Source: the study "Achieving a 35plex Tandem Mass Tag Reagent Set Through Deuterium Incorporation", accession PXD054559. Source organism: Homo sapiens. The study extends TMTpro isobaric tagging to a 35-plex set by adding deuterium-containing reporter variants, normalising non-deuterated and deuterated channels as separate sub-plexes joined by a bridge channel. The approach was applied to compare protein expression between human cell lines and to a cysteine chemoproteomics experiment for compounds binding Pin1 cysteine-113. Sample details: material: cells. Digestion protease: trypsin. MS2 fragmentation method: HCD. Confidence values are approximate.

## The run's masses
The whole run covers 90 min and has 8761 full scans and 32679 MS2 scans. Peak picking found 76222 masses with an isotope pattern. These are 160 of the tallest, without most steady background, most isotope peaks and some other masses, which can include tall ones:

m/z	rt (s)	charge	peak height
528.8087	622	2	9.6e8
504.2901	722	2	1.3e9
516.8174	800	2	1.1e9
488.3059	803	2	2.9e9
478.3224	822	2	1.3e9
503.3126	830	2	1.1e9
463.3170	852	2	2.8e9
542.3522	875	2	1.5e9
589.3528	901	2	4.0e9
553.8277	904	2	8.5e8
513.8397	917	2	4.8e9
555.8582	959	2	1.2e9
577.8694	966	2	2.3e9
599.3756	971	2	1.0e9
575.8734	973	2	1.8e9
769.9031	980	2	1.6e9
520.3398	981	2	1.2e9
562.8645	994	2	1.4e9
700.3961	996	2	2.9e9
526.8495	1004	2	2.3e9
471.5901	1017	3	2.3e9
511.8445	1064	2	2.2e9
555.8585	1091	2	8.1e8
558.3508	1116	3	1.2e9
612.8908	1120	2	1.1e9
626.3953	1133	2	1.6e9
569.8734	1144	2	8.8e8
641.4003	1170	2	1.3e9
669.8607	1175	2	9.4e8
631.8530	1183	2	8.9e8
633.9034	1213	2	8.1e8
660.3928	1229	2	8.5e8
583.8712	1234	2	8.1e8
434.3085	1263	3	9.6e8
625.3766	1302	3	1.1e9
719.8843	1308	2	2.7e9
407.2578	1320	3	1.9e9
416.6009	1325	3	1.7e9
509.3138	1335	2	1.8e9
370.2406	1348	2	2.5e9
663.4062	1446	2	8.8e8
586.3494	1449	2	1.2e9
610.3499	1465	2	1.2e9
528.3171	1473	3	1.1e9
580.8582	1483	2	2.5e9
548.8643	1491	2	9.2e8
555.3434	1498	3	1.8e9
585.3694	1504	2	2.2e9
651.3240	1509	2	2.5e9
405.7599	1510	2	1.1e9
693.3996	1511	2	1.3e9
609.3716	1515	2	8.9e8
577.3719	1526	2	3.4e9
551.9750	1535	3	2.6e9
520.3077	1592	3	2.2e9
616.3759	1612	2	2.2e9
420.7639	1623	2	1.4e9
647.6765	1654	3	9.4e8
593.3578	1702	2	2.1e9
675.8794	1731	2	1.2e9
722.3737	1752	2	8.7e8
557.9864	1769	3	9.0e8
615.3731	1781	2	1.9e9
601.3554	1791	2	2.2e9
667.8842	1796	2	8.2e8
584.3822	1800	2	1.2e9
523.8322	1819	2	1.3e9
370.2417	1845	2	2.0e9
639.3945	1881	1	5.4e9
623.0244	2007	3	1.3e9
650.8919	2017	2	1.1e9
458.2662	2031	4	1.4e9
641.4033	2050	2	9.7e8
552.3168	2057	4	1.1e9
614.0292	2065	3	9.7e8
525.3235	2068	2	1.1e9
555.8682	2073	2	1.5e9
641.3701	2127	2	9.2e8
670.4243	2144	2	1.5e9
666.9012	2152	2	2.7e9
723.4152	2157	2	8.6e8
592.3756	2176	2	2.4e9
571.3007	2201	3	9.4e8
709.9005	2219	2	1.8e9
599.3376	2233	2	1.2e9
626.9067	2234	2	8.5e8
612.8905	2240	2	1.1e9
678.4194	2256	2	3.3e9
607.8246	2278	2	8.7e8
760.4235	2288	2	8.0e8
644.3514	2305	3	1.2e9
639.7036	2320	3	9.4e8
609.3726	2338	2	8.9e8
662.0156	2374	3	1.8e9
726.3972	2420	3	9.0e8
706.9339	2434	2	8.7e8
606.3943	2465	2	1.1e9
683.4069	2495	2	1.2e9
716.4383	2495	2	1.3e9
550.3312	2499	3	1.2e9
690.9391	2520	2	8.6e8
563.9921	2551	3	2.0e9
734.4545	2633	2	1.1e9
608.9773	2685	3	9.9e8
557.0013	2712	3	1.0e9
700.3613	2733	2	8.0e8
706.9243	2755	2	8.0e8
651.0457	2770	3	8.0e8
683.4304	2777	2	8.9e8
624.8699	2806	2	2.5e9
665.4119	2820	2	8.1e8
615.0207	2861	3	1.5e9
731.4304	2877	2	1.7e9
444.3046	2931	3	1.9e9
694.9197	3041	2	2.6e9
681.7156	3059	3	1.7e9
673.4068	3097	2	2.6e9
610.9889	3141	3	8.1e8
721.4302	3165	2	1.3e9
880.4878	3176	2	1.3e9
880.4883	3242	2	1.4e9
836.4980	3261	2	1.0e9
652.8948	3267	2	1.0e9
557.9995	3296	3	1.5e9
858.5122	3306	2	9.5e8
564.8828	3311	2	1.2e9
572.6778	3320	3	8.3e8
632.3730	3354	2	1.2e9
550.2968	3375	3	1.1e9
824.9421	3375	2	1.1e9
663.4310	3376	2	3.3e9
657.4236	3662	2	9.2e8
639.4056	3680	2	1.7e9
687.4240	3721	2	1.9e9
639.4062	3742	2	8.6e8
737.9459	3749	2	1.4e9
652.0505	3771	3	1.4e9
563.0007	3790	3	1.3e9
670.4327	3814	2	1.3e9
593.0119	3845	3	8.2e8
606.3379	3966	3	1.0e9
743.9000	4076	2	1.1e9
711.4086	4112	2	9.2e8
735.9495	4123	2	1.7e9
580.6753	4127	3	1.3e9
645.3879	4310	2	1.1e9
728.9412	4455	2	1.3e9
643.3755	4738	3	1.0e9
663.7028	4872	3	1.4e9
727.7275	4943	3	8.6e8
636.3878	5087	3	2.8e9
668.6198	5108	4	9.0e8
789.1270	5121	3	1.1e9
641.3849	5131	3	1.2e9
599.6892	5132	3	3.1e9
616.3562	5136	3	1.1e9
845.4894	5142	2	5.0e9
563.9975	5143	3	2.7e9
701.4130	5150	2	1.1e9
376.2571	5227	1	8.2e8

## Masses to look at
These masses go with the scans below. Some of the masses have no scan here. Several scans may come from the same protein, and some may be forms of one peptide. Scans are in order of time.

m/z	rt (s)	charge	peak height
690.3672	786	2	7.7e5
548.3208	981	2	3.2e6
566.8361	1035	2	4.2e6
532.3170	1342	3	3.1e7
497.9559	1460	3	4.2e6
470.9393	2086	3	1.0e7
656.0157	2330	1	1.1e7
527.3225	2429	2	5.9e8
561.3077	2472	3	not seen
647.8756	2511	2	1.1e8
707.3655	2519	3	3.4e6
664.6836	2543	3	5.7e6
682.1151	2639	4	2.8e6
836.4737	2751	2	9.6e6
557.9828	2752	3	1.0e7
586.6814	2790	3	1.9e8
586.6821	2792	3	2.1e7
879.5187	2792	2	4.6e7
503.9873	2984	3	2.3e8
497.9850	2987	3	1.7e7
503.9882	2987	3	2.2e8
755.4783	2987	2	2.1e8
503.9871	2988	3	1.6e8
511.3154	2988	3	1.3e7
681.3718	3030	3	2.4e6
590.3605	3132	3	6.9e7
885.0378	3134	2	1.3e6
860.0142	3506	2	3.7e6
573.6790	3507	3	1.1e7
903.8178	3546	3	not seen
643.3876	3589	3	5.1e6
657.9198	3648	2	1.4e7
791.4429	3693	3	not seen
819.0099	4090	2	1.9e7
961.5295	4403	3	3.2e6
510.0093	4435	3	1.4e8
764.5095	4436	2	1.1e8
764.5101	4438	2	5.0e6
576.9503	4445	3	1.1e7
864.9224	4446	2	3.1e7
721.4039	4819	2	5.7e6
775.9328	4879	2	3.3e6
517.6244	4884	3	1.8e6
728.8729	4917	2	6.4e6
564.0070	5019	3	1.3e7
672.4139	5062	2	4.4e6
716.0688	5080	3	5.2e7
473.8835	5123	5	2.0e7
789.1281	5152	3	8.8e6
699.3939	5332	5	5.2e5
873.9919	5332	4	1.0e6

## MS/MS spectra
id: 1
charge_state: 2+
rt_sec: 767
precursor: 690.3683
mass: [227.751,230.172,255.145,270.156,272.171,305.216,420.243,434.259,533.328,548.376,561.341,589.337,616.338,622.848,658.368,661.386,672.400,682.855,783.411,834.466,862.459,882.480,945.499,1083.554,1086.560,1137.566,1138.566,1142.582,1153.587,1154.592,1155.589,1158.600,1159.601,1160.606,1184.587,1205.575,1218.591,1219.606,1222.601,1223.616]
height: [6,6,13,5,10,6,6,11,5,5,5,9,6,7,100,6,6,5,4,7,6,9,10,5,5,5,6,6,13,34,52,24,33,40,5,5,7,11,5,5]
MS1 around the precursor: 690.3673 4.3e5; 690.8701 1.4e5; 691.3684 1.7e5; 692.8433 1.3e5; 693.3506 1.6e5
Best candidate: [+304.2071]-EVQSNM[+15.9949]VPR, probability 90%
Marked peaks:
y2-NH3: 255.145
y2: 272.171
intact tag: 305.216
b1: 434.259
b2: 533.328
parent-CH4SO^2: 658.368
b3: 661.386
y7-CH4SO: 783.411
a5: 834.466
b5: 862.459
y8-CH4SO: 882.480
b6-CH4SO: 945.499

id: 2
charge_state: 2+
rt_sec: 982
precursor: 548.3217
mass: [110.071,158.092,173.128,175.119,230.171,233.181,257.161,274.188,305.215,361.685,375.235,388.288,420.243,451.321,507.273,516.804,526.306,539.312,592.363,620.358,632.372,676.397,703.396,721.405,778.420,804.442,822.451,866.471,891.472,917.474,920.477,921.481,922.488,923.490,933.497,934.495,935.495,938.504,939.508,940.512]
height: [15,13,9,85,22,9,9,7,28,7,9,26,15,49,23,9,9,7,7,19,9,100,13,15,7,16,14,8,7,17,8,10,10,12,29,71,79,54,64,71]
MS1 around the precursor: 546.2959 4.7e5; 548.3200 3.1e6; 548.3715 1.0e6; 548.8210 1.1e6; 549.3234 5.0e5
Best candidate: [+304.2071]-DSITTVR, probability 99%
Marked peaks:
y1-NH3: 158.092
y1: 175.119
y2-NH3: 257.161
y2: 274.188
intact tag: 305.215
y3: 375.235
b1: 420.243
b2: 507.273
parent-H2O^2: 539.312
a3: 592.363
b3: 620.358
y6: 676.397
b4-H2O: 703.396
b4: 721.405
b5-H2O: 804.442
b5: 822.451

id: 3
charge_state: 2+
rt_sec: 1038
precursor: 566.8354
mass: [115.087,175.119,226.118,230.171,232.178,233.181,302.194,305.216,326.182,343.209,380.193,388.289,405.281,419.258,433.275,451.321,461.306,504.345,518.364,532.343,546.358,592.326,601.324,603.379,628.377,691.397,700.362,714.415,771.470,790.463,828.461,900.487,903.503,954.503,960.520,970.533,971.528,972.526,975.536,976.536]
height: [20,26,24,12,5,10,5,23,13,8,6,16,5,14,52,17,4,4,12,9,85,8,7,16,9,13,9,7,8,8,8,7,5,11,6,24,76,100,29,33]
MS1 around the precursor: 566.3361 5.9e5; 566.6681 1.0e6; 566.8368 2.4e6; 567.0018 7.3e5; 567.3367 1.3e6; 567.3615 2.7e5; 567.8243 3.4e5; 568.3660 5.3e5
Best candidate: [+304.2071]-AESVVPAR, probability 90%
Marked peaks:
y1: 175.119
intact tag: 305.216
y3-NH3: 326.182
y3: 343.209
b3: 592.326
y6: 628.377
b4: 691.397
b5: 790.463

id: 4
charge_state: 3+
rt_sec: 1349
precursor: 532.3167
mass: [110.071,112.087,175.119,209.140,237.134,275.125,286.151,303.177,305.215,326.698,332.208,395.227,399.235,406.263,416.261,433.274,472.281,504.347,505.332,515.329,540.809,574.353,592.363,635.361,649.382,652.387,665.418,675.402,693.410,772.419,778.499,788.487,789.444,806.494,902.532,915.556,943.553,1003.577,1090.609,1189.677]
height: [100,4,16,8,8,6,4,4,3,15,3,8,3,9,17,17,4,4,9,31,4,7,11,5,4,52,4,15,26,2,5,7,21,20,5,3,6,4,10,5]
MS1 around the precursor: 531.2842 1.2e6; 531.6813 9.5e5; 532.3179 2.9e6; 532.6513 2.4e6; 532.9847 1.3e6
Best candidate: [+304.2071]-TVSTLHHVLQR, probability 99%
Marked peaks:
imm H: 110.071
imm R-NH3: 112.087
y1: 175.119
int(HV-CO): 209.140
int(HV): 237.134
int(HH): 275.125
y2-NH3: 286.151
y2: 303.177
intact tag: 305.215
y5^2: 326.698
y6^2: 395.227
y3-NH3: 399.235
b1: 406.263
y3: 416.261
b6^2: 472.281
b2: 505.332
y4: 515.329
b7^2: 540.809
b3-H2O: 574.353
b3: 592.363
y5-NH3: 635.361
y5: 652.387
a4: 665.418
b4-H2O: 675.402
b4: 693.410
y6-NH3: 772.419
a5: 778.499
b5-H2O: 788.487
y6: 789.444
b5: 806.494
y7: 902.532
a6: 915.556
b6: 943.553
y8: 1003.577
y9: 1090.609
y10: 1189.677

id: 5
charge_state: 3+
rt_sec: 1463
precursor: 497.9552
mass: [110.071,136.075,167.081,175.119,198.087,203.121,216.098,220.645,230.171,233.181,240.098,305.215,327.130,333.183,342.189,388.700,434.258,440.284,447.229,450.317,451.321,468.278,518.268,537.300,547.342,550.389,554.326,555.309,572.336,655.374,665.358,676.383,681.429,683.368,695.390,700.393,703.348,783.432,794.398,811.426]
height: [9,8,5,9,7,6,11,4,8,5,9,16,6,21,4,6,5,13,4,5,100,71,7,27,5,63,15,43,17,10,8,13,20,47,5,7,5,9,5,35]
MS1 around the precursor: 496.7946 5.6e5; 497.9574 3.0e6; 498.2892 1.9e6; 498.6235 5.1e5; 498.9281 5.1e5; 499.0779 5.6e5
Best candidate: [+304.2071]-YSQQMVK[+304.2071], probability 99%
Marked peaks:
imm Y: 136.075
int(SQ-H2O): 198.087
int(SQ): 216.098
intact tag: 305.215
a1: 440.284
y1: 451.321
b1: 468.278
b2-H2O: 537.300
y2: 550.389
b2: 555.309
a3: 655.374
b3-H2O: 665.358
y3: 681.429
b3: 683.368
a4: 783.432
b4-NH3: 794.398
b4: 811.426

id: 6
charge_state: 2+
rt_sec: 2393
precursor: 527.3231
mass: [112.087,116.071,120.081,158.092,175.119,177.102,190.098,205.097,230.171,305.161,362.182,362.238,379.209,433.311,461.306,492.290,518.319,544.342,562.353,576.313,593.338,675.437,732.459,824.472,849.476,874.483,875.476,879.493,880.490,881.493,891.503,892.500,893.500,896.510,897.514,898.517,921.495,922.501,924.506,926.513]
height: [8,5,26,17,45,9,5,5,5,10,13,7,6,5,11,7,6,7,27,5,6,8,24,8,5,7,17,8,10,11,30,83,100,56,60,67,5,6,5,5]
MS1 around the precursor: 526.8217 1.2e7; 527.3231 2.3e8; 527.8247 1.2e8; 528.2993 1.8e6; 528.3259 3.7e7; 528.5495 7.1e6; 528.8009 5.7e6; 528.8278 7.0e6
Best candidate: [+304.2071]-GVTLGFR, probability 99%
Marked peaks:
imm R-NH3: 112.087
imm F: 120.081
y1-NH3: 158.092
y1: 175.119
y2-NH3: 305.161
y3-NH3: 362.182
b1: 362.238
y3: 379.209
a2: 433.311
b2: 461.306
y4: 492.290
parent-H2O^2: 518.319
b3-H2O: 544.342
b3: 562.353
y5-NH3: 576.313
y5: 593.338
b4: 675.437
b5: 732.459

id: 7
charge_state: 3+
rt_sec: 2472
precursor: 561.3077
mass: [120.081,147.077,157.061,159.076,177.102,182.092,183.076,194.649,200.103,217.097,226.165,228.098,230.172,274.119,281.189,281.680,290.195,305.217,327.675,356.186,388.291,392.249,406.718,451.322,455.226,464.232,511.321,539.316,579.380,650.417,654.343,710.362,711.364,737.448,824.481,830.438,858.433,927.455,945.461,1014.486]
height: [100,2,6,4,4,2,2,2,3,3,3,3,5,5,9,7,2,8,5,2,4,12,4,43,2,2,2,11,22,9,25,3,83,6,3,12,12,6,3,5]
Best candidate: [+304.2071]-SFDGFSSAQK[+304.2071], probability 99%
Marked peaks:
imm F: 120.081
int(SA): 159.076
int(AQ): 200.103
y1^2: 226.165
y2-NH3^2: 281.680
y2^2: 290.195
intact tag: 305.217
b1: 392.249
y1: 451.322
a2: 511.321
b2: 539.316
y2: 579.380
y3: 650.417
b3: 654.343
b4: 711.364
y4: 737.448
y5: 824.481
a5: 830.438
b5: 858.433
b6-H2O: 927.455
b6: 945.461
b7-H2O: 1014.486

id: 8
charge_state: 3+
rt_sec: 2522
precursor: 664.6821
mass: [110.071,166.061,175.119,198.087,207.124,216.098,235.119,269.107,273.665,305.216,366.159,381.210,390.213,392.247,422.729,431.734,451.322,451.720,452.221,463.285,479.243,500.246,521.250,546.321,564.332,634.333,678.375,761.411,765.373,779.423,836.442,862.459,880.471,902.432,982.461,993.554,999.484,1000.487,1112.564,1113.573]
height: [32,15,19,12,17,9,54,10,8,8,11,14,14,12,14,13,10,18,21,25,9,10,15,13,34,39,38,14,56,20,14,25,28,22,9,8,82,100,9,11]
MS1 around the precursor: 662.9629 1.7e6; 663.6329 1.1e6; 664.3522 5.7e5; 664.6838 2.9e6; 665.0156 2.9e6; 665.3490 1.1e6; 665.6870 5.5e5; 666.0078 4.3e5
Best candidate: [+304.2071]-SATNTTLPHMLMSQR, probability 99%
Marked peaks:
imm H: 110.071
y1: 175.119
int(TN-H2O): 198.087
int(PH-CO): 207.124
int(TN): 216.098
int(PH): 235.119
int(HM): 269.107
intact tag: 305.216
int(PHM): 366.159
y3: 390.213
b1: 392.247
y7^2: 451.720
b2: 463.285
int(LPHM): 479.243
y8^2: 500.246
y4: 521.250
b3-H2O: 546.321
b3: 564.332
y5: 634.333
b4: 678.375
b5-H2O: 761.411
y6: 765.373
b5: 779.423
b6-H2O: 862.459
b6: 880.471
y7: 902.432
y8-NH3: 982.461
b7: 993.554
y8: 999.484
y8 iso1: 1000.487
y9: 1112.564
y9 iso1: 1113.573

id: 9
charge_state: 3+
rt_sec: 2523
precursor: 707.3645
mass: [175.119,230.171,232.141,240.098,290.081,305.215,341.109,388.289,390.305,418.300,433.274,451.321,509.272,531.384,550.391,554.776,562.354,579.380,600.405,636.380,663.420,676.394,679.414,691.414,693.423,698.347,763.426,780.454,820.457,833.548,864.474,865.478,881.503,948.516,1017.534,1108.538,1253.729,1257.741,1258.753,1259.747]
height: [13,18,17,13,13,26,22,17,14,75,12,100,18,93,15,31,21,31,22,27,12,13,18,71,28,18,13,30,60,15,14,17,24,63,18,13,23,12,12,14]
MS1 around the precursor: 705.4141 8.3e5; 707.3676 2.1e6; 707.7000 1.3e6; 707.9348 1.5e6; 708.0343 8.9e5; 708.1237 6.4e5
Best candidate: [+304.2071]-ILC[+57.0215]EQC[+57.0215]MTSNQK[+304.2071], probability 99%
Marked peaks:
int(C[+57.0215]E): 290.081
intact tag: 305.215
a1: 390.305
b1: 418.300
y1: 451.321
b2: 531.384
y2-NH3: 562.354
y2: 579.380
a3: 663.420
y3-NH3: 676.394
b3: 691.414
y3: 693.423
y4-NH3: 763.426
y4: 780.454
b4: 820.457
y5-NH3: 864.474
y5: 881.503
b5: 948.516
b6: 1108.538

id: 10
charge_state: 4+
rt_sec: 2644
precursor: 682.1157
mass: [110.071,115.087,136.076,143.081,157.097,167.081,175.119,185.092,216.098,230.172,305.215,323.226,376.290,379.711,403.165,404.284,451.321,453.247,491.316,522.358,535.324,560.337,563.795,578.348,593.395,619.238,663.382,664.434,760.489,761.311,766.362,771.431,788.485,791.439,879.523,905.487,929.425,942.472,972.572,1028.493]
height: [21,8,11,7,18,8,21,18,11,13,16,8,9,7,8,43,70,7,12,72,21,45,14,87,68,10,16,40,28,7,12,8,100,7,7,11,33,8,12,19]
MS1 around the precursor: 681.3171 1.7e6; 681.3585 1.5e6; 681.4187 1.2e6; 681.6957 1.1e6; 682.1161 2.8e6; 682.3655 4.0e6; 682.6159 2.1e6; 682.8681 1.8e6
Best candidate: [+304.2071]-VSSPLPSPSAM[+15.9949]TDAANSQAAAK[+304.2071], probability 90%
Marked peaks:
int(AA-CO): 115.087
int(AA): 143.081
int(SP-CO): 157.097
int(SP-H2O): 167.081
int(SP): 185.092
int(SQ): 216.098
intact tag: 305.215
a1: 376.290
int(PSAM[+15.9949]): 403.165
b1: 404.284
y1: 451.321
b2: 491.316
y2: 522.358
b3-H2O: 560.337
b3: 578.348
y3: 593.395
int(PSAM[+15.9949]TD): 619.238
y4: 664.434
a5: 760.489
b5: 788.485
y6: 879.523
b7: 972.572
Likely interfering peptide: [+304.2071]-VMQQNLVYYQYHR, charge 3, m/z 682.69; its peaks: y1 175.119, b2 535.324, b3 663.382, y5 766.362, b4 791.439, b5 905.487, y6 929.425, y7 1028.493

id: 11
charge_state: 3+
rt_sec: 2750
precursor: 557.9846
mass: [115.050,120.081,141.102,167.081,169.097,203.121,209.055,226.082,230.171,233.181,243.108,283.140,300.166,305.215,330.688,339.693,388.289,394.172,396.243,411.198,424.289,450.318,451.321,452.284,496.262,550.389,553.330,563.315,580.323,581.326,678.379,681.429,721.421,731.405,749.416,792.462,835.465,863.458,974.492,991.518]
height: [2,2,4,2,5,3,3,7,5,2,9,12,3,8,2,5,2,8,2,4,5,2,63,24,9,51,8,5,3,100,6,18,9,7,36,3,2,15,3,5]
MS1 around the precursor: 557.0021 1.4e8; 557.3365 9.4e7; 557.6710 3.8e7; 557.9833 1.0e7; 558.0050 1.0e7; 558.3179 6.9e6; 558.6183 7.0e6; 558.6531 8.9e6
Best candidate: [+304.2071]-FEPANQMVK[+304.2071], probability 99%
Marked peaks:
imm F: 120.081
int(PA-CO): 141.102
int(PA): 169.097
int(NQ): 243.108
int(PAN): 283.140
intact tag: 305.215
int(PANQ): 411.198
a1: 424.289
y1: 451.321
b1: 452.284
y2: 550.389
a2: 553.330
b2-H2O: 563.315
b2: 581.326
b3: 678.379
y3: 681.429
a4: 721.421
b4-H2O: 731.405
b4: 749.416
y4-NH3: 792.462
a5: 835.465
b5: 863.458
b6-NH3: 974.492
b6: 991.518

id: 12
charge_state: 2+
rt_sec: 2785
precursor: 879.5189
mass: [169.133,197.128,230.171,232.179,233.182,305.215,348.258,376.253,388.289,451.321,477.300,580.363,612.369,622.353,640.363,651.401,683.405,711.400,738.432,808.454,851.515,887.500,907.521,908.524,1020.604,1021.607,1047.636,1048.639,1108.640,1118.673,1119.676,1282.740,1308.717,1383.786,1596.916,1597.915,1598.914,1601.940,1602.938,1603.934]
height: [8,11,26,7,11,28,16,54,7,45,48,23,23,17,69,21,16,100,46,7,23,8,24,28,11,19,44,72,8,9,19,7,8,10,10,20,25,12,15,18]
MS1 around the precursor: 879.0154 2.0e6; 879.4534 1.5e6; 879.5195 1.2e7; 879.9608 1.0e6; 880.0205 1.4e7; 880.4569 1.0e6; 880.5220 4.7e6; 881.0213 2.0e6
Best candidate: [+304.2071]-ATYAPVISAEK[+304.2071], probability 99%
Marked peaks:
int(PV-CO): 169.133
int(PV): 197.128
intact tag: 305.215
a1: 348.258
b1: 376.253
y1: 451.321
b2: 477.300
y2: 580.363
a3: 612.369
b3-H2O: 622.353
b3: 640.363
y3: 651.401
a4: 683.405
b4: 711.400
y4: 738.432
b5: 808.454
y5: 851.515
b6: 907.521
b7: 1020.604
y7: 1047.636
y8: 1118.673

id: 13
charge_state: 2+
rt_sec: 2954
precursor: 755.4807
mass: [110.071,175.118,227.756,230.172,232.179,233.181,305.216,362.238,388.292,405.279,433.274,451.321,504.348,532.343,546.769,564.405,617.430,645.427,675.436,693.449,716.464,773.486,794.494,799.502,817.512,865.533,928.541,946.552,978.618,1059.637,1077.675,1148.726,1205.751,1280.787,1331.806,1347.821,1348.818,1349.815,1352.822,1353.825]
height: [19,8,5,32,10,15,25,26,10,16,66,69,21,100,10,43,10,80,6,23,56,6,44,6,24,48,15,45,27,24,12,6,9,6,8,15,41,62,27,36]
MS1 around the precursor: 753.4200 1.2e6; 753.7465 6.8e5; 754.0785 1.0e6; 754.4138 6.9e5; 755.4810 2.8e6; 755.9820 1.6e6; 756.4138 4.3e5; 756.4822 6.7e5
Best candidate: [+304.2071]-GAVIATELK[+304.2071], probability 99%
Marked peaks:
intact tag: 305.216
b1: 362.238
a2: 405.279
b2: 433.274
y1: 451.321
a3: 504.348
b3: 532.343
y2: 564.405
a4: 617.430
b4: 645.427
y3-H2O: 675.436
y3: 693.449
b5: 716.464
y4: 794.494
b6-H2O: 799.502
b6: 817.512
y5: 865.533
b7-H2O: 928.541
b7: 946.552
y6: 978.618
b8: 1059.637
y8: 1148.726

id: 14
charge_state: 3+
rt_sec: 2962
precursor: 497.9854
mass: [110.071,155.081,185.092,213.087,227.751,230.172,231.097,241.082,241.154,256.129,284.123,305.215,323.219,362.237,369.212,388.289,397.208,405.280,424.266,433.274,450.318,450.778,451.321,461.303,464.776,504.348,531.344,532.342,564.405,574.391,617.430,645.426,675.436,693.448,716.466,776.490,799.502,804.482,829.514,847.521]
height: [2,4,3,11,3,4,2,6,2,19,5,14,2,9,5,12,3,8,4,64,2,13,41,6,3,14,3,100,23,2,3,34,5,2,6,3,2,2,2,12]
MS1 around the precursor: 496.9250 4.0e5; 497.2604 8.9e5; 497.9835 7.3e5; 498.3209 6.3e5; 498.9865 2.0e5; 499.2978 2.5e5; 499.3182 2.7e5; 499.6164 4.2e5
Relative to scan 13, this peptide measures about 18.01 Da lighter. Shared peaks include scan 13's b1, b2, b3, b4, b5, y1, y2 and y3. Moved by the same mass: that scan's b6 to 799.502, y4 to 776.490, y5 to 847.521.
Best candidate: [+304.2071]-GAVIAT[-18.0106]ELK[+304.2071], probability 85%; or another sequence or form, probability 15%
Marked peaks:
int(AT[-18.0106]): 155.081
int(T[-18.0106]E-CO): 185.092
int(T[-18.0106]E): 213.087
int(AT[-18.0106]E): 284.123
intact tag: 305.215
b1: 362.237
int(IAT[-18.0106]E): 397.208
a2: 405.280
y5^2: 424.266
b2: 433.274
y1: 451.321
a3: 504.348
b3: 532.342
y2: 564.405
a4: 617.430
b4: 645.426
y3-H2O: 675.436
y3: 693.448
b5: 716.466
y4: 776.490
b6: 799.502
y5-H2O: 829.514
y5: 847.521

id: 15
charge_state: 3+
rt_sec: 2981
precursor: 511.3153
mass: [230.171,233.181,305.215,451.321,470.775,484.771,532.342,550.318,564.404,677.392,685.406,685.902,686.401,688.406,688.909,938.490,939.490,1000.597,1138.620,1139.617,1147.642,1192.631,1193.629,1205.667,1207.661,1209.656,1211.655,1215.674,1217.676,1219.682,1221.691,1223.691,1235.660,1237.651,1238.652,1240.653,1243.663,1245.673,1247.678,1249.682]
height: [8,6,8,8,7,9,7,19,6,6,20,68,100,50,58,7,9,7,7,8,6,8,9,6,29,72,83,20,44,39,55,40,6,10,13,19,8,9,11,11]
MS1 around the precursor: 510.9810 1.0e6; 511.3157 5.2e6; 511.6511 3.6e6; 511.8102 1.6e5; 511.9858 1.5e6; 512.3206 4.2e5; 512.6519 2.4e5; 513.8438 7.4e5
Best candidate: unidentified

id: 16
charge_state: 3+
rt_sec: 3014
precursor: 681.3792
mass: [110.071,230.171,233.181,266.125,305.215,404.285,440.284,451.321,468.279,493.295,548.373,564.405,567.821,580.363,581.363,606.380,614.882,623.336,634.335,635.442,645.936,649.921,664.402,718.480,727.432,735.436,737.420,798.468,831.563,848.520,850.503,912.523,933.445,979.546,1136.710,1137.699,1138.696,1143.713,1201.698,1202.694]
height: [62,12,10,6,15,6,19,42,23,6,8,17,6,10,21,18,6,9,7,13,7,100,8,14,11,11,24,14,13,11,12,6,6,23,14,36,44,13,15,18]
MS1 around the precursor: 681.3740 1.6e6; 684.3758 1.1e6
Best candidate: [+304.2071]-STLMLEHQAFEK[+304.2071], probability 99%
Marked peaks:
imm H: 110.071
intact tag: 305.215
y1: 451.321
b2: 493.295
y2: 580.363
b3: 606.380
y3: 727.432
b4: 737.420
y4: 798.468
b5: 850.503
b6: 979.546

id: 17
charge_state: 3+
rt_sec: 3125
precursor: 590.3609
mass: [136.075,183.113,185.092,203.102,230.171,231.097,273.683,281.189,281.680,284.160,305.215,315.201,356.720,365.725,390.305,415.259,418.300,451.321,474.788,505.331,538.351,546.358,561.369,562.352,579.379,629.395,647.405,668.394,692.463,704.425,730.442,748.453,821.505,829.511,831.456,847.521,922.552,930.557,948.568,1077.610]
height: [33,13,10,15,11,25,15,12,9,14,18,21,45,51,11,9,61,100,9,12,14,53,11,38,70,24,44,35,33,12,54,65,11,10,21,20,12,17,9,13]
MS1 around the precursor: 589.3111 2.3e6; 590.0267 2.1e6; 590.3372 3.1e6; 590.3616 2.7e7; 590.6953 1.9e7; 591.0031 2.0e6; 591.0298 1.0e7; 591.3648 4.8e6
Best candidate: [+304.2071]-IQTTVTELQK[+304.2071], probability 99%
Marked peaks:
int(TT-H2O): 185.092
int(TT): 203.102
int(TE): 231.097
y2-NH3^2: 281.680
intact tag: 305.215
a1: 390.305
b1: 418.300
y1: 451.321
b2: 546.358
y2-H2O: 561.369
y2-NH3: 562.352
y2: 579.379
b3-H2O: 629.395
b3: 647.405
y3: 692.463
b4-H2O: 730.442
b4: 748.453
y4: 821.505
b5-H2O: 829.511
b5: 847.521
y5: 922.552
b6-H2O: 930.557
b6: 948.568
b7: 1077.610

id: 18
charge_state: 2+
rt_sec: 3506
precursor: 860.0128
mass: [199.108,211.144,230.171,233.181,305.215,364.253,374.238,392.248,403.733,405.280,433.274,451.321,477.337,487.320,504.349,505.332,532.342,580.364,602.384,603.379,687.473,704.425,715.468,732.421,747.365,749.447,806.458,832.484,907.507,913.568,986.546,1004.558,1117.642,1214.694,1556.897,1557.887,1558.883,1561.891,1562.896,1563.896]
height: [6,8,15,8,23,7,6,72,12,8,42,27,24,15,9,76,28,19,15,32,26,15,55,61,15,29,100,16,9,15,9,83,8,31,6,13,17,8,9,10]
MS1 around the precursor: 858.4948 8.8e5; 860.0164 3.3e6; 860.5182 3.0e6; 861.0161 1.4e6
Best candidate: [+304.2071]-SLPLPTPEEK[+304.2071], probability 99%
Marked peaks:
int(PT): 199.108
int(LP): 211.144
intact tag: 305.215
a1: 364.253
b1: 392.248
y1: 451.321
a2: 477.337
b2-H2O: 487.320
b2: 505.332
y2: 580.364
b3: 602.384
a4: 687.473
b4: 715.468
y4: 806.458
y5: 907.507
b6: 913.568
y6-H2O: 986.546
y6: 1004.558
y7: 1117.642
y8: 1214.694

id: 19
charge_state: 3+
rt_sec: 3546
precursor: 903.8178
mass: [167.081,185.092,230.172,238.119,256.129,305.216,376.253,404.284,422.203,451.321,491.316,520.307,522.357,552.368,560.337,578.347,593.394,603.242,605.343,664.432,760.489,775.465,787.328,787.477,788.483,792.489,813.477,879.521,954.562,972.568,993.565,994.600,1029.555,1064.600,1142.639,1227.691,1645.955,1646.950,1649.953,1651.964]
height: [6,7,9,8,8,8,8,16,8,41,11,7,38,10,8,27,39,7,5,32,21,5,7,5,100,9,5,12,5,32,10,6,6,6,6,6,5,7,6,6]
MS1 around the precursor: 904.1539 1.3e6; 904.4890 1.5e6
Relative to scan 10, the neutral mass is about 16.00 Da lighter. The peaks in common include scan 10's b3, b5, b7, y1, y2, y3, y4 and y6.
Best candidate: [+304.2071]-VSSPLPSPSAMTDAANSQAAAK[+304.2071], probability 99%
Marked peaks:
int(SP-H2O): 167.081
int(SP): 185.092
int(PSA-H2O): 238.119
int(PSA): 256.129
intact tag: 305.216
b1: 404.284
y1: 451.321
b2: 491.316
y2: 522.357
b3-H2O: 560.337
b3: 578.347
y3: 593.394
int(PSAMTD): 603.242
y4: 664.432
a5: 760.489
y5-NH3: 775.465
b5: 788.483
y5: 792.489
y6: 879.521
b7-H2O: 954.562
b7: 972.568
y7: 993.565
y8: 1064.600
b10: 1227.691

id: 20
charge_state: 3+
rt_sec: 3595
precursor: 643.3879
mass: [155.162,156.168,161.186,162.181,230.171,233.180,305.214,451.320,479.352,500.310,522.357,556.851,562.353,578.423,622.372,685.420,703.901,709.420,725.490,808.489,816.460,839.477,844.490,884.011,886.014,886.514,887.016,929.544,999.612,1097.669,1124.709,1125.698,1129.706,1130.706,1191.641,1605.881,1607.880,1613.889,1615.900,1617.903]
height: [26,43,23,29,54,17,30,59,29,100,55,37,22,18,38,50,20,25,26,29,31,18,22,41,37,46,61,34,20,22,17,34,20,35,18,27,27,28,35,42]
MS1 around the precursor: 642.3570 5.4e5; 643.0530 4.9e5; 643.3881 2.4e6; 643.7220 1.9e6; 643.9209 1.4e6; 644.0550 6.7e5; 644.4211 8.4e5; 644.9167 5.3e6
Best candidate: [+304.2071]-K[+304.2071]FDLMYAK[+304.2071], probability 99%
Marked peaks:
intact tag: 305.214
y1: 451.320
b3^2: 500.310
y2: 522.357
b4^2: 556.851
b5^2: 622.372
y3: 685.420
b6^2: 703.901
y4: 816.460
y5: 929.544
b3: 999.612
y7: 1191.641

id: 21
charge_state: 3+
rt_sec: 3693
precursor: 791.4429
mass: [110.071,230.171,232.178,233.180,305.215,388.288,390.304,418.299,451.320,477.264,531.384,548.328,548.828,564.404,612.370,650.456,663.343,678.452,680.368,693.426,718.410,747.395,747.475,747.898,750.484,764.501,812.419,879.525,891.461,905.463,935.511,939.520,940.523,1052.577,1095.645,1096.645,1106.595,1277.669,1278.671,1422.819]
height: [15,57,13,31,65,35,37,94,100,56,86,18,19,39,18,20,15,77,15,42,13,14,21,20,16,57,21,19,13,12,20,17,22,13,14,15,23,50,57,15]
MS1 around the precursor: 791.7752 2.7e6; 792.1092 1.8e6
Best candidate: [+304.2071]-GDWK[+304.2071]PEGDEWLK[+304.2071], probability 99%
Marked peaks:
intact tag: 305.215
y1: 451.320
b2: 477.264
b4^2: 548.328
b4^2 iso1: 548.828
y2: 564.404
b3: 663.343
b8^2: 747.395
b8^2 iso1: 747.898
y3: 750.484
y4: 879.525
y10-H2O^2: 939.520
b4: 1095.645
b4 iso1: 1096.645
y8: 1277.669
y8 iso1: 1278.671

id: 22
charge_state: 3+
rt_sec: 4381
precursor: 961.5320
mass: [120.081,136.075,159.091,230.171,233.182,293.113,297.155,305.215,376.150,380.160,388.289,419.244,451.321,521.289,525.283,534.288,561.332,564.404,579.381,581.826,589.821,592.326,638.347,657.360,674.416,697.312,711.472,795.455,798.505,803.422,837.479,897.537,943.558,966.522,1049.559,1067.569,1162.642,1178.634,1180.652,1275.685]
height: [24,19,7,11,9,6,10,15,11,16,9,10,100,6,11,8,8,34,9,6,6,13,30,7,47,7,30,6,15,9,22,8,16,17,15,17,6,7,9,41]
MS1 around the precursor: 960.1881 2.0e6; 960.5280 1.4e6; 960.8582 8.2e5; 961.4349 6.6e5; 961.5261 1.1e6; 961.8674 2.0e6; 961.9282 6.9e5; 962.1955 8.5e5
Best candidate: [+304.2071]-AQGLYETINVTIPPGTQTDQK[+304.2071], probability 99%
Marked peaks:
imm Y: 136.075
int(YE): 293.113
intact tag: 305.215
y1: 451.321
b3: 561.332
y2: 579.381
y8^2: 589.821
y9^2: 638.347
b4: 674.416
y4: 795.455
b5: 837.479
b6: 966.522
b7-H2O: 1049.559
b7: 1067.569
b8-H2O: 1162.642
y8: 1178.634
b8: 1180.652
y9: 1275.685

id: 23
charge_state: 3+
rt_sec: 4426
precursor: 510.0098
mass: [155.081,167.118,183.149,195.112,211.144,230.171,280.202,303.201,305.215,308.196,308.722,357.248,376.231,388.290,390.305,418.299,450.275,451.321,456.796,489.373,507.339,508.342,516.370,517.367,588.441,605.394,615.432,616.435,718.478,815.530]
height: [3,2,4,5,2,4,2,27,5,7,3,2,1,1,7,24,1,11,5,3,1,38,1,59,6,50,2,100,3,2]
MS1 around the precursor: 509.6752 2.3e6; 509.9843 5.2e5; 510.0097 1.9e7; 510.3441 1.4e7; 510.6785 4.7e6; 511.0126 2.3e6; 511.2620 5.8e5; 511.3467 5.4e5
Best candidate: [+304.2071]-IVVPPLPGK[+304.2071], probability 99%
Marked peaks:
int(PG): 155.081
int(PP-CO): 167.118
int(PL-CO): 183.149
int(PP): 195.112
int(PL): 211.144
y3^2: 303.201
intact tag: 305.215
int(PPL): 308.196
a1: 390.305
b1: 418.299
y1: 451.321
y6^2: 456.796
a2: 489.373
y2: 508.342
b2: 517.367
a3: 588.441
y3: 605.394
b3: 616.435
y4: 718.478
y5: 815.530

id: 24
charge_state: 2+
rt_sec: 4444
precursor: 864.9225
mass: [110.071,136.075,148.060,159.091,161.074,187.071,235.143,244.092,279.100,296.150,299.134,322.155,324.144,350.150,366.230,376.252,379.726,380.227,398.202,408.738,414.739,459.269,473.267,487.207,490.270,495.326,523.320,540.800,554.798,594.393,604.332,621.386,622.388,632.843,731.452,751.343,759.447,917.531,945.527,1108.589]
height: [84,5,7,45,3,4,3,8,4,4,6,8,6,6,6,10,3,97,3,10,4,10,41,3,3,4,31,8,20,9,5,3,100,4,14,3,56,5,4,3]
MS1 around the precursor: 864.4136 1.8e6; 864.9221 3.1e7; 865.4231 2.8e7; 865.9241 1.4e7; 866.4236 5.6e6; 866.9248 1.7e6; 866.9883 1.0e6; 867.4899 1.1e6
Best candidate: [+304.2071]-AFVHWYVGEGME, probability 99%
Marked peaks:
imm H: 110.071
imm Y: 136.075
y1: 148.060
imm W: 159.091
int(GE): 187.071
int(GEG): 244.092
y2: 279.100
int(HW-CO): 296.150
int(WY-CO): 322.155
int(HW): 324.144
int(WY): 350.150
b1: 376.252
int(HWY): 487.207
a2: 495.326
b2: 523.320
b6^2: 554.798
a3: 594.393
b7^2: 604.332
b3: 622.388
b8^2: 632.843
a4: 731.452
b4: 759.447
a5: 917.531
b5: 945.527
b6: 1108.589

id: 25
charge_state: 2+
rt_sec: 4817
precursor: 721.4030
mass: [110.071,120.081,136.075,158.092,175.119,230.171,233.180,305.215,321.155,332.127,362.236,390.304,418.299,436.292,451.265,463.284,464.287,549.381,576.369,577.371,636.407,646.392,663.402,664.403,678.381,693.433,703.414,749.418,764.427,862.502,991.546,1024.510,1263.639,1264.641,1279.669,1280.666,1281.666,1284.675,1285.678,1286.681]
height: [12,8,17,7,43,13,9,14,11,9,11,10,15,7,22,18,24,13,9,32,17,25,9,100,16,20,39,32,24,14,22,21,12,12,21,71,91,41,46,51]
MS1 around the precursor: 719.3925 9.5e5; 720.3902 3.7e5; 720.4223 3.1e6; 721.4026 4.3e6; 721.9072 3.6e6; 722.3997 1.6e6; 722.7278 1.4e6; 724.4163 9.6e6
Best candidate: [+304.2071]-IMEAIELYR, probability 99%
Marked peaks:
imm Y: 136.075
y1-NH3: 158.092
y1: 175.119
intact tag: 305.215
y2-NH3: 321.155
int(MEA): 332.127
a1: 390.304
b1: 418.299
y3: 451.265
b3: 678.381
b4: 749.418
y6: 764.427
b5: 862.502
b6: 991.546
y8: 1024.510

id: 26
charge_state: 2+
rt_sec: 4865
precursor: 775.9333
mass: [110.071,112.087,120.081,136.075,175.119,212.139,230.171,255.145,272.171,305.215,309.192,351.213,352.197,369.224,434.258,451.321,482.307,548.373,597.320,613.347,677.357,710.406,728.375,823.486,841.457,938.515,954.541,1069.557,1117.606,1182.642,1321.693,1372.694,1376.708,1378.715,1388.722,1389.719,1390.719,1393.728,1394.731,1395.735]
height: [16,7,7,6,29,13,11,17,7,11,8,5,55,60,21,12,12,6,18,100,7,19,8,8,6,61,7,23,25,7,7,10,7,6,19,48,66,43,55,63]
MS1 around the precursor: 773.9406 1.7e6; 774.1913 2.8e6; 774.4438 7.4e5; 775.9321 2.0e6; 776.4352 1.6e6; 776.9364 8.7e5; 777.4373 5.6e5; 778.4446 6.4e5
Best candidate: [+304.2071]-EYLLDMIPPR, probability 99%
Marked peaks:
imm R-NH3: 112.087
imm Y: 136.075
y1: 175.119
y2-NH3: 255.145
y2: 272.171
intact tag: 305.215
y3-H2O: 351.213
y3-NH3: 352.197
y3: 369.224
b1: 434.258
y4: 482.307
b2: 597.320
y5: 613.347
b3: 710.406
y6: 728.375
b4: 823.486
y7: 841.457
b5: 938.515
y8: 954.541
b6: 1069.557
y9: 1117.606
b7: 1182.642

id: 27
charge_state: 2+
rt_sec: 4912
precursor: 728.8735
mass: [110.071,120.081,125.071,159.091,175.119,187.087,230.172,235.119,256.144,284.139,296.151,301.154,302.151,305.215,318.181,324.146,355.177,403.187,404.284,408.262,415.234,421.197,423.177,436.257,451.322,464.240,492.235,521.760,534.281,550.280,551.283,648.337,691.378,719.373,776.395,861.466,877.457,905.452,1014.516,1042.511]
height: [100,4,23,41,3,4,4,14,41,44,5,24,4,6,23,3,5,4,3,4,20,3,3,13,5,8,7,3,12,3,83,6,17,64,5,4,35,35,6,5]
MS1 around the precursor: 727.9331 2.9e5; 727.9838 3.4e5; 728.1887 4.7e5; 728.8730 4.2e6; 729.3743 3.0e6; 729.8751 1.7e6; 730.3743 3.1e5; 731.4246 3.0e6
Best candidate: [+304.2071]-MDPAWHPWL, probability 99%
Marked peaks:
imm H: 110.071
imm W: 159.091
int(HP): 235.119
int(PW-CO): 256.144
int(PW): 284.139
int(WH-CO): 296.151
intact tag: 305.215
y2: 318.181
int(WH): 324.146
int(PAW): 355.177
a1: 408.262
y3: 415.234
int(WHP): 421.197
b1: 436.257
int(PAWH): 492.235
b6^2: 521.760
y4-H2O: 534.281
b2: 551.283
b3: 648.337
a4: 691.378
b4: 719.373
a5: 877.457
b5: 905.452
a6: 1014.516
b6: 1042.511

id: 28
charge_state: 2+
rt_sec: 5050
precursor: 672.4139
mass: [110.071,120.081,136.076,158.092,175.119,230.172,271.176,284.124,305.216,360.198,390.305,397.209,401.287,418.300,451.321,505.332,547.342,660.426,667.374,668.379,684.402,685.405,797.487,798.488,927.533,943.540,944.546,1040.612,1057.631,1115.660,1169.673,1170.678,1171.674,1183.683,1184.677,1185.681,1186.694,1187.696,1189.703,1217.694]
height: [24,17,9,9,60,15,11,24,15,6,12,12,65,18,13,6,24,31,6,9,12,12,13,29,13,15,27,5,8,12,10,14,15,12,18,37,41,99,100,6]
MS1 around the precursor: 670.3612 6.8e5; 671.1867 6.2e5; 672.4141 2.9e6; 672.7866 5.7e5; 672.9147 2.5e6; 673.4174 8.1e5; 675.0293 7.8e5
Best candidate: [+304.2071]-LELPADLLR, probability 99%
Marked peaks:
y1-NH3: 158.092
y1: 175.119
y2-NH3: 271.176
int(PAD): 284.124
intact tag: 305.216
a1: 390.305
int(LPAD): 397.209
y3: 401.287
b1: 418.300
b2: 547.342
b3: 660.426
y6-NH3: 667.374
y6: 684.402
y7: 797.487
b6: 943.540

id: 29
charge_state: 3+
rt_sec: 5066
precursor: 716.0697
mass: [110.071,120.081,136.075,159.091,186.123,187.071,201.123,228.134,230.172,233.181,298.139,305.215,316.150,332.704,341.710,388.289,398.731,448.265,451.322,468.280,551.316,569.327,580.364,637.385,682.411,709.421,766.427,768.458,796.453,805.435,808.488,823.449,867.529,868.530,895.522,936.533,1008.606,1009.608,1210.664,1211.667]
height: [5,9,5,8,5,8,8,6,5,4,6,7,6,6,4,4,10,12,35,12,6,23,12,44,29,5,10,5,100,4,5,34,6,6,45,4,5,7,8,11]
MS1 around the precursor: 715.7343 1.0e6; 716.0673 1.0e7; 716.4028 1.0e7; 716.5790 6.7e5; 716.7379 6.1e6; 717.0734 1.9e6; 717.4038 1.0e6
Best candidate: [+304.2071]-YTLNVLSDLGEGEK[+304.2071], probability 99%
Marked peaks:
imm Y: 136.075
int(GE): 187.071
int(LS): 201.123
int(LN): 228.134
int(LSD-H2O): 298.139
intact tag: 305.215
int(LSD): 316.150
y1: 451.322
b1: 468.280
b2-H2O: 551.316
b2: 569.327
y2: 580.364
y3: 637.385
b3: 682.411
y4: 766.427
a4: 768.458
b4: 796.453
y5-H2O: 805.435
y5: 823.449
a5: 867.529
a5 iso1: 868.530
b5: 895.522
y6: 936.533
b6: 1008.606
b6 iso1: 1009.608
b8: 1210.664
b8 iso1: 1211.667

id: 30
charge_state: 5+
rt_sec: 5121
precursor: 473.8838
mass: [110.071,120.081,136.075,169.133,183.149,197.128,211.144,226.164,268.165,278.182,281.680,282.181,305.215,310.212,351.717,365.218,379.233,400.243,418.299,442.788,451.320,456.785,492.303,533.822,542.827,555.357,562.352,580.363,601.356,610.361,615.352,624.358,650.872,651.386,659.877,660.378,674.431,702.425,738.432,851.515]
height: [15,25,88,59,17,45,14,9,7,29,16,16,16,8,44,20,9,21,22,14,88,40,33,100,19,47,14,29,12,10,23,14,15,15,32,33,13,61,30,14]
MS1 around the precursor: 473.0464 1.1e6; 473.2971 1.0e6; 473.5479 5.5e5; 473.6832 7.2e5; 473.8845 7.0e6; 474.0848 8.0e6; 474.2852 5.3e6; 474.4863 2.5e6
Compared with scan 12, this peptide measures about 607.36 Da heavier. The peaks in common include that scan's y1, y2, y4 and y5.
Best candidate: [+304.2071]-IHFPLATYAPVISAEK[+304.2071], probability 99%
Marked peaks:
imm H: 110.071
imm F: 120.081
imm Y: 136.075
int(PV-CO): 169.133
int(PL-CO): 183.149
int(PV): 197.128
int(PL): 211.144
y1^2: 226.164
int(APV): 268.165
b2^2: 278.182
y2-H2O^2: 281.680
int(PLA): 282.181
intact tag: 305.215
int(PVI): 310.212
b3^2: 351.717
b4^2: 400.243
b1: 418.299
y1: 451.320
b5^2: 456.785
b6^2: 492.303
b7-H2O^2: 533.822
b7^2: 542.827
b2: 555.357
y2-H2O: 562.352
y2: 580.363
b8-H2O^2: 615.352
b8^2: 624.358
b9-H2O^2: 650.872
b9^2: 659.877
b9^2 iso1: 660.378
a3: 674.431
b3: 702.425
y4: 738.432
y5: 851.515

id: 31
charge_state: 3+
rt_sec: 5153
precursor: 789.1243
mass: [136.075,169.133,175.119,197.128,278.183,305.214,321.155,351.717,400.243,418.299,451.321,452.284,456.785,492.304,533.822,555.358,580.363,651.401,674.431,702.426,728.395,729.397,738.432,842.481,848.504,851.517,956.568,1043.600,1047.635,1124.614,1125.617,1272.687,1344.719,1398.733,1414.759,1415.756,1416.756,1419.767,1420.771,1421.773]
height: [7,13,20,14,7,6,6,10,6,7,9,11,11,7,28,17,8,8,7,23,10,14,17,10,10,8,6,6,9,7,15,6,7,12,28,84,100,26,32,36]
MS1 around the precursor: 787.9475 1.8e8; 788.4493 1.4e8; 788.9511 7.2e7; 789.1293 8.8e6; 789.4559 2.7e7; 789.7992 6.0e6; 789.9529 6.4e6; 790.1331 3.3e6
Same neutral mass as scan 30, at another charge. Shared peaks include that scan's b3^2, b4^2, b5^2, b6^2, y1, y2, y4 and y5.
Best candidate: [+304.2071]-IHFPLATYAPVISAEK[+304.2071], probability 90%
Marked peaks:
imm Y: 136.075
b2^2: 278.183
intact tag: 305.214
b3^2: 351.717
b4^2: 400.243
b1: 418.299
y1: 451.321
b5^2: 456.785
b6^2: 492.304
b7-H2O^2: 533.822
b2: 555.358
y2: 580.363
y3: 651.401
a3: 674.431
b3: 702.426
y4: 738.432
y5: 851.517
y7: 1047.635

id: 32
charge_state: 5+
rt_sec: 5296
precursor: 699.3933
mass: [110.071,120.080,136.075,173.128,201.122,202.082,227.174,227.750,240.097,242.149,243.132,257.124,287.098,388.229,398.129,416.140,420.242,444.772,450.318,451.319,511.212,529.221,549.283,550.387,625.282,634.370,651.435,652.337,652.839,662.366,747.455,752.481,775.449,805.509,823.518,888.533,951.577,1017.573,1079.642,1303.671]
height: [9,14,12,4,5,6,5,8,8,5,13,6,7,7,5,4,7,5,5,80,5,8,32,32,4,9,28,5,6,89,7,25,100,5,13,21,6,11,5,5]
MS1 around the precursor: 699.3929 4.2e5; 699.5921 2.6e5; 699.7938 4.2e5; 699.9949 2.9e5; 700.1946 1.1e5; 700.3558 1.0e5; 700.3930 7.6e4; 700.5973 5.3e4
Best candidate: [+304.2071]-DELILEGNDIELVSNSAALIQQATTVK[+304.2071], probability 99%
Marked peaks:
int(TV-CO): 173.128
int(TV): 201.122
int(SN): 202.082
int(LI): 227.174
int(IQ): 242.149
int(EL): 243.132
int(QQ): 257.124
int(GND): 287.098
int(EGND): 416.140
b1: 420.242
y1: 451.319
b2: 549.283
y2: 550.387
a3: 634.370
y3: 651.435
b3: 662.366
a4: 747.455
y4: 752.481
b4: 775.449
y5-H2O: 805.509
y5: 823.518
b5: 888.533
y6: 951.577
b6: 1017.573
y7: 1079.642
b9: 1303.671

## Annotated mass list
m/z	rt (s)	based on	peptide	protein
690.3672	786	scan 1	[+304.2071]-EVQSNM[+15.9949]VPR	TRRAP
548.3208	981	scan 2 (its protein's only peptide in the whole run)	[+304.2071]-DSITTVR	WIPF2 (rests on one peptide)
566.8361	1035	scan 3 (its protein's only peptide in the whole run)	[+304.2071]-AESVVPAR	MVD (rests on one peptide)
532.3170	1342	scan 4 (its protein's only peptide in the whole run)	[+304.2071]-TVSTLHHVLQR	PDXK (rests on one peptide)
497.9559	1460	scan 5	[+304.2071]-YSQQMVK[+304.2071]	TRRAP
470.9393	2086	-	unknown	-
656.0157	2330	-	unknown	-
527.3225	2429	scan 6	[+304.2071]-GVTLGFR	RPL9
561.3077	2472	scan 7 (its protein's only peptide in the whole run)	[+304.2071]-SFDGFSSAQK[+304.2071]	HEBP2 (rests on one peptide)
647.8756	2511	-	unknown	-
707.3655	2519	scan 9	[+304.2071]-ILC[+57.0215]EQC[+57.0215]MTSNQK[+304.2071]	GATAD2B
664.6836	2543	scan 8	[+304.2071]-SATNTTLPHMLMSQR	GATAD2B
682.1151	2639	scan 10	[+304.2071]-VSSPLPSPSAM[+15.9949]TDAANSQAAAK[+304.2071]	GATAD2B
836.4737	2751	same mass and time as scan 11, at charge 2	[+304.2071]-FEPANQMVK[+304.2071]	TUBA1B (or a close relative)
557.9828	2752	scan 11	[+304.2071]-FEPANQMVK[+304.2071]	TUBA1B (or a close relative)
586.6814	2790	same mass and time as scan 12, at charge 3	[+304.2071]-ATYAPVISAEK[+304.2071]	TUBA1B (or a close relative)
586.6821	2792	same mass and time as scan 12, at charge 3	[+304.2071]-ATYAPVISAEK[+304.2071]	TUBA1B (or a close relative)
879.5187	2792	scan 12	[+304.2071]-ATYAPVISAEK[+304.2071]	TUBA1B (or a close relative)
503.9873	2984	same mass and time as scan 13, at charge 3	[+304.2071]-GAVIATELK[+304.2071]	EIF3D
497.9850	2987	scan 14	[+304.2071]-GAVIAT[-18.0106]ELK[+304.2071]	EIF3D
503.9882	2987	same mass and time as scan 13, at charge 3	[+304.2071]-GAVIATELK[+304.2071]	EIF3D
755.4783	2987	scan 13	[+304.2071]-GAVIATELK[+304.2071]	EIF3D
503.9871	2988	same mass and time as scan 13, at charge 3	[+304.2071]-GAVIATELK[+304.2071]	EIF3D
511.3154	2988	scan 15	unknown	-
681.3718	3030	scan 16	[+304.2071]-STLMLEHQAFEK[+304.2071]	TRRAP
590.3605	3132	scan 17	[+304.2071]-IQTTVTELQK[+304.2071]	EEA1
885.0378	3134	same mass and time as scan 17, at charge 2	[+304.2071]-IQTTVTELQK[+304.2071]	EEA1
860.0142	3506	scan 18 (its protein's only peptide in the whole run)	[+304.2071]-SLPLPTPEEK[+304.2071]	NHSL1 (rests on one peptide)
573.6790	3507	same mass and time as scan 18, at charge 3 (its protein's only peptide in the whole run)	[+304.2071]-SLPLPTPEEK[+304.2071]	NHSL1 (rests on one peptide)
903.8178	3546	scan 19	[+304.2071]-VSSPLPSPSAMTDAANSQAAAK[+304.2071]	GATAD2B
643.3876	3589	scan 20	[+304.2071]-K[+304.2071]FDLMYAK[+304.2071]	TUBA1B (or a close relative)
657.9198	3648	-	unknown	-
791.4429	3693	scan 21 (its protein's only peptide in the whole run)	[+304.2071]-GDWK[+304.2071]PEGDEWLK[+304.2071]	TMEM38B (rests on one peptide)
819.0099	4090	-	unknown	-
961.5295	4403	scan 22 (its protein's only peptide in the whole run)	[+304.2071]-AQGLYETINVTIPPGTQTDQK[+304.2071]	DNAJA3 (rests on one peptide)
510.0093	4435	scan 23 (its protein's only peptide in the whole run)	[+304.2071]-IVVPPLPGK[+304.2071]	SNX12 (rests on one peptide)
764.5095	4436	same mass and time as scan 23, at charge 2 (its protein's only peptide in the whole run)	[+304.2071]-IVVPPLPGK[+304.2071]	SNX12 (rests on one peptide)
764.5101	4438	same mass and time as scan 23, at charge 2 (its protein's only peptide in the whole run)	[+304.2071]-IVVPPLPGK[+304.2071]	SNX12 (rests on one peptide)
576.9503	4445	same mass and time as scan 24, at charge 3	[+304.2071]-AFVHWYVGEGME	TUBA1B (or a close relative)
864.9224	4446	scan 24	[+304.2071]-AFVHWYVGEGME	TUBA1B (or a close relative)
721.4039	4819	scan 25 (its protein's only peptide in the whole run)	[+304.2071]-IMEAIELYR	WDR3 (rests on one peptide)
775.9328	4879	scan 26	[+304.2071]-EYLLDMIPPR	GATAD2B (or a close relative)
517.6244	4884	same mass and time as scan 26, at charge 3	[+304.2071]-EYLLDMIPPR	GATAD2B (or a close relative)
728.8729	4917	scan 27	[+304.2071]-MDPAWHPWL	TRRAP
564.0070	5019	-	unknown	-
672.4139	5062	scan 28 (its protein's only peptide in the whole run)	[+304.2071]-LELPADLLR	SAMD11 (rests on one peptide)
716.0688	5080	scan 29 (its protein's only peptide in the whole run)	[+304.2071]-YTLNVLSDLGEGEK[+304.2071]	PLS1 (rests on one peptide)
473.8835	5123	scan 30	[+304.2071]-IHFPLATYAPVISAEK[+304.2071]	TUBA1B (or a close relative)
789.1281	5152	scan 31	[+304.2071]-IHFPLATYAPVISAEK[+304.2071]	TUBA1B (or a close relative)
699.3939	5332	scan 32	[+304.2071]-DELILEGNDIELVSNSAALIQQATTVK[+304.2071]	RPL9
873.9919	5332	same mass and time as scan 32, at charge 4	[+304.2071]-DELILEGNDIELVSNSAALIQQATTVK[+304.2071]	RPL9

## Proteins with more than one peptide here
- Scans 1, 5, 16 and 27: 4 peptides of Transformation/transcription domain-associated protein (TRRAP, Q9Y4A5). These scans cover residues 305-311, 2706-2717, 3640-3648 and 3851-3859 of its 3859 residues.
- Scans 6 and 32: 2 peptides of Large ribosomal subunit protein uL6 (RPL9, P32969). These scans cover residues 83-89 and 142-168 of its 192 residues.
- Scans 8, 9, 10, 19 and 26: 4 peptides of Transcriptional repressor p66-beta (GATAD2B, Q8WXI9). These scans cover residues 250-264, 332-353, 439-450 and 574-583 of its 593 residues. 1 of the peptides could also come from a close relative.
- Scans 11, 12, 20, 24, 30 and 31: 5 peptides of Tubulin alpha-1B chain (TUBA1B, P68363). These scans cover residues 265-280, 296-304, 394-401 and 403-414 of its 451 residues. Each could also come from a close relative.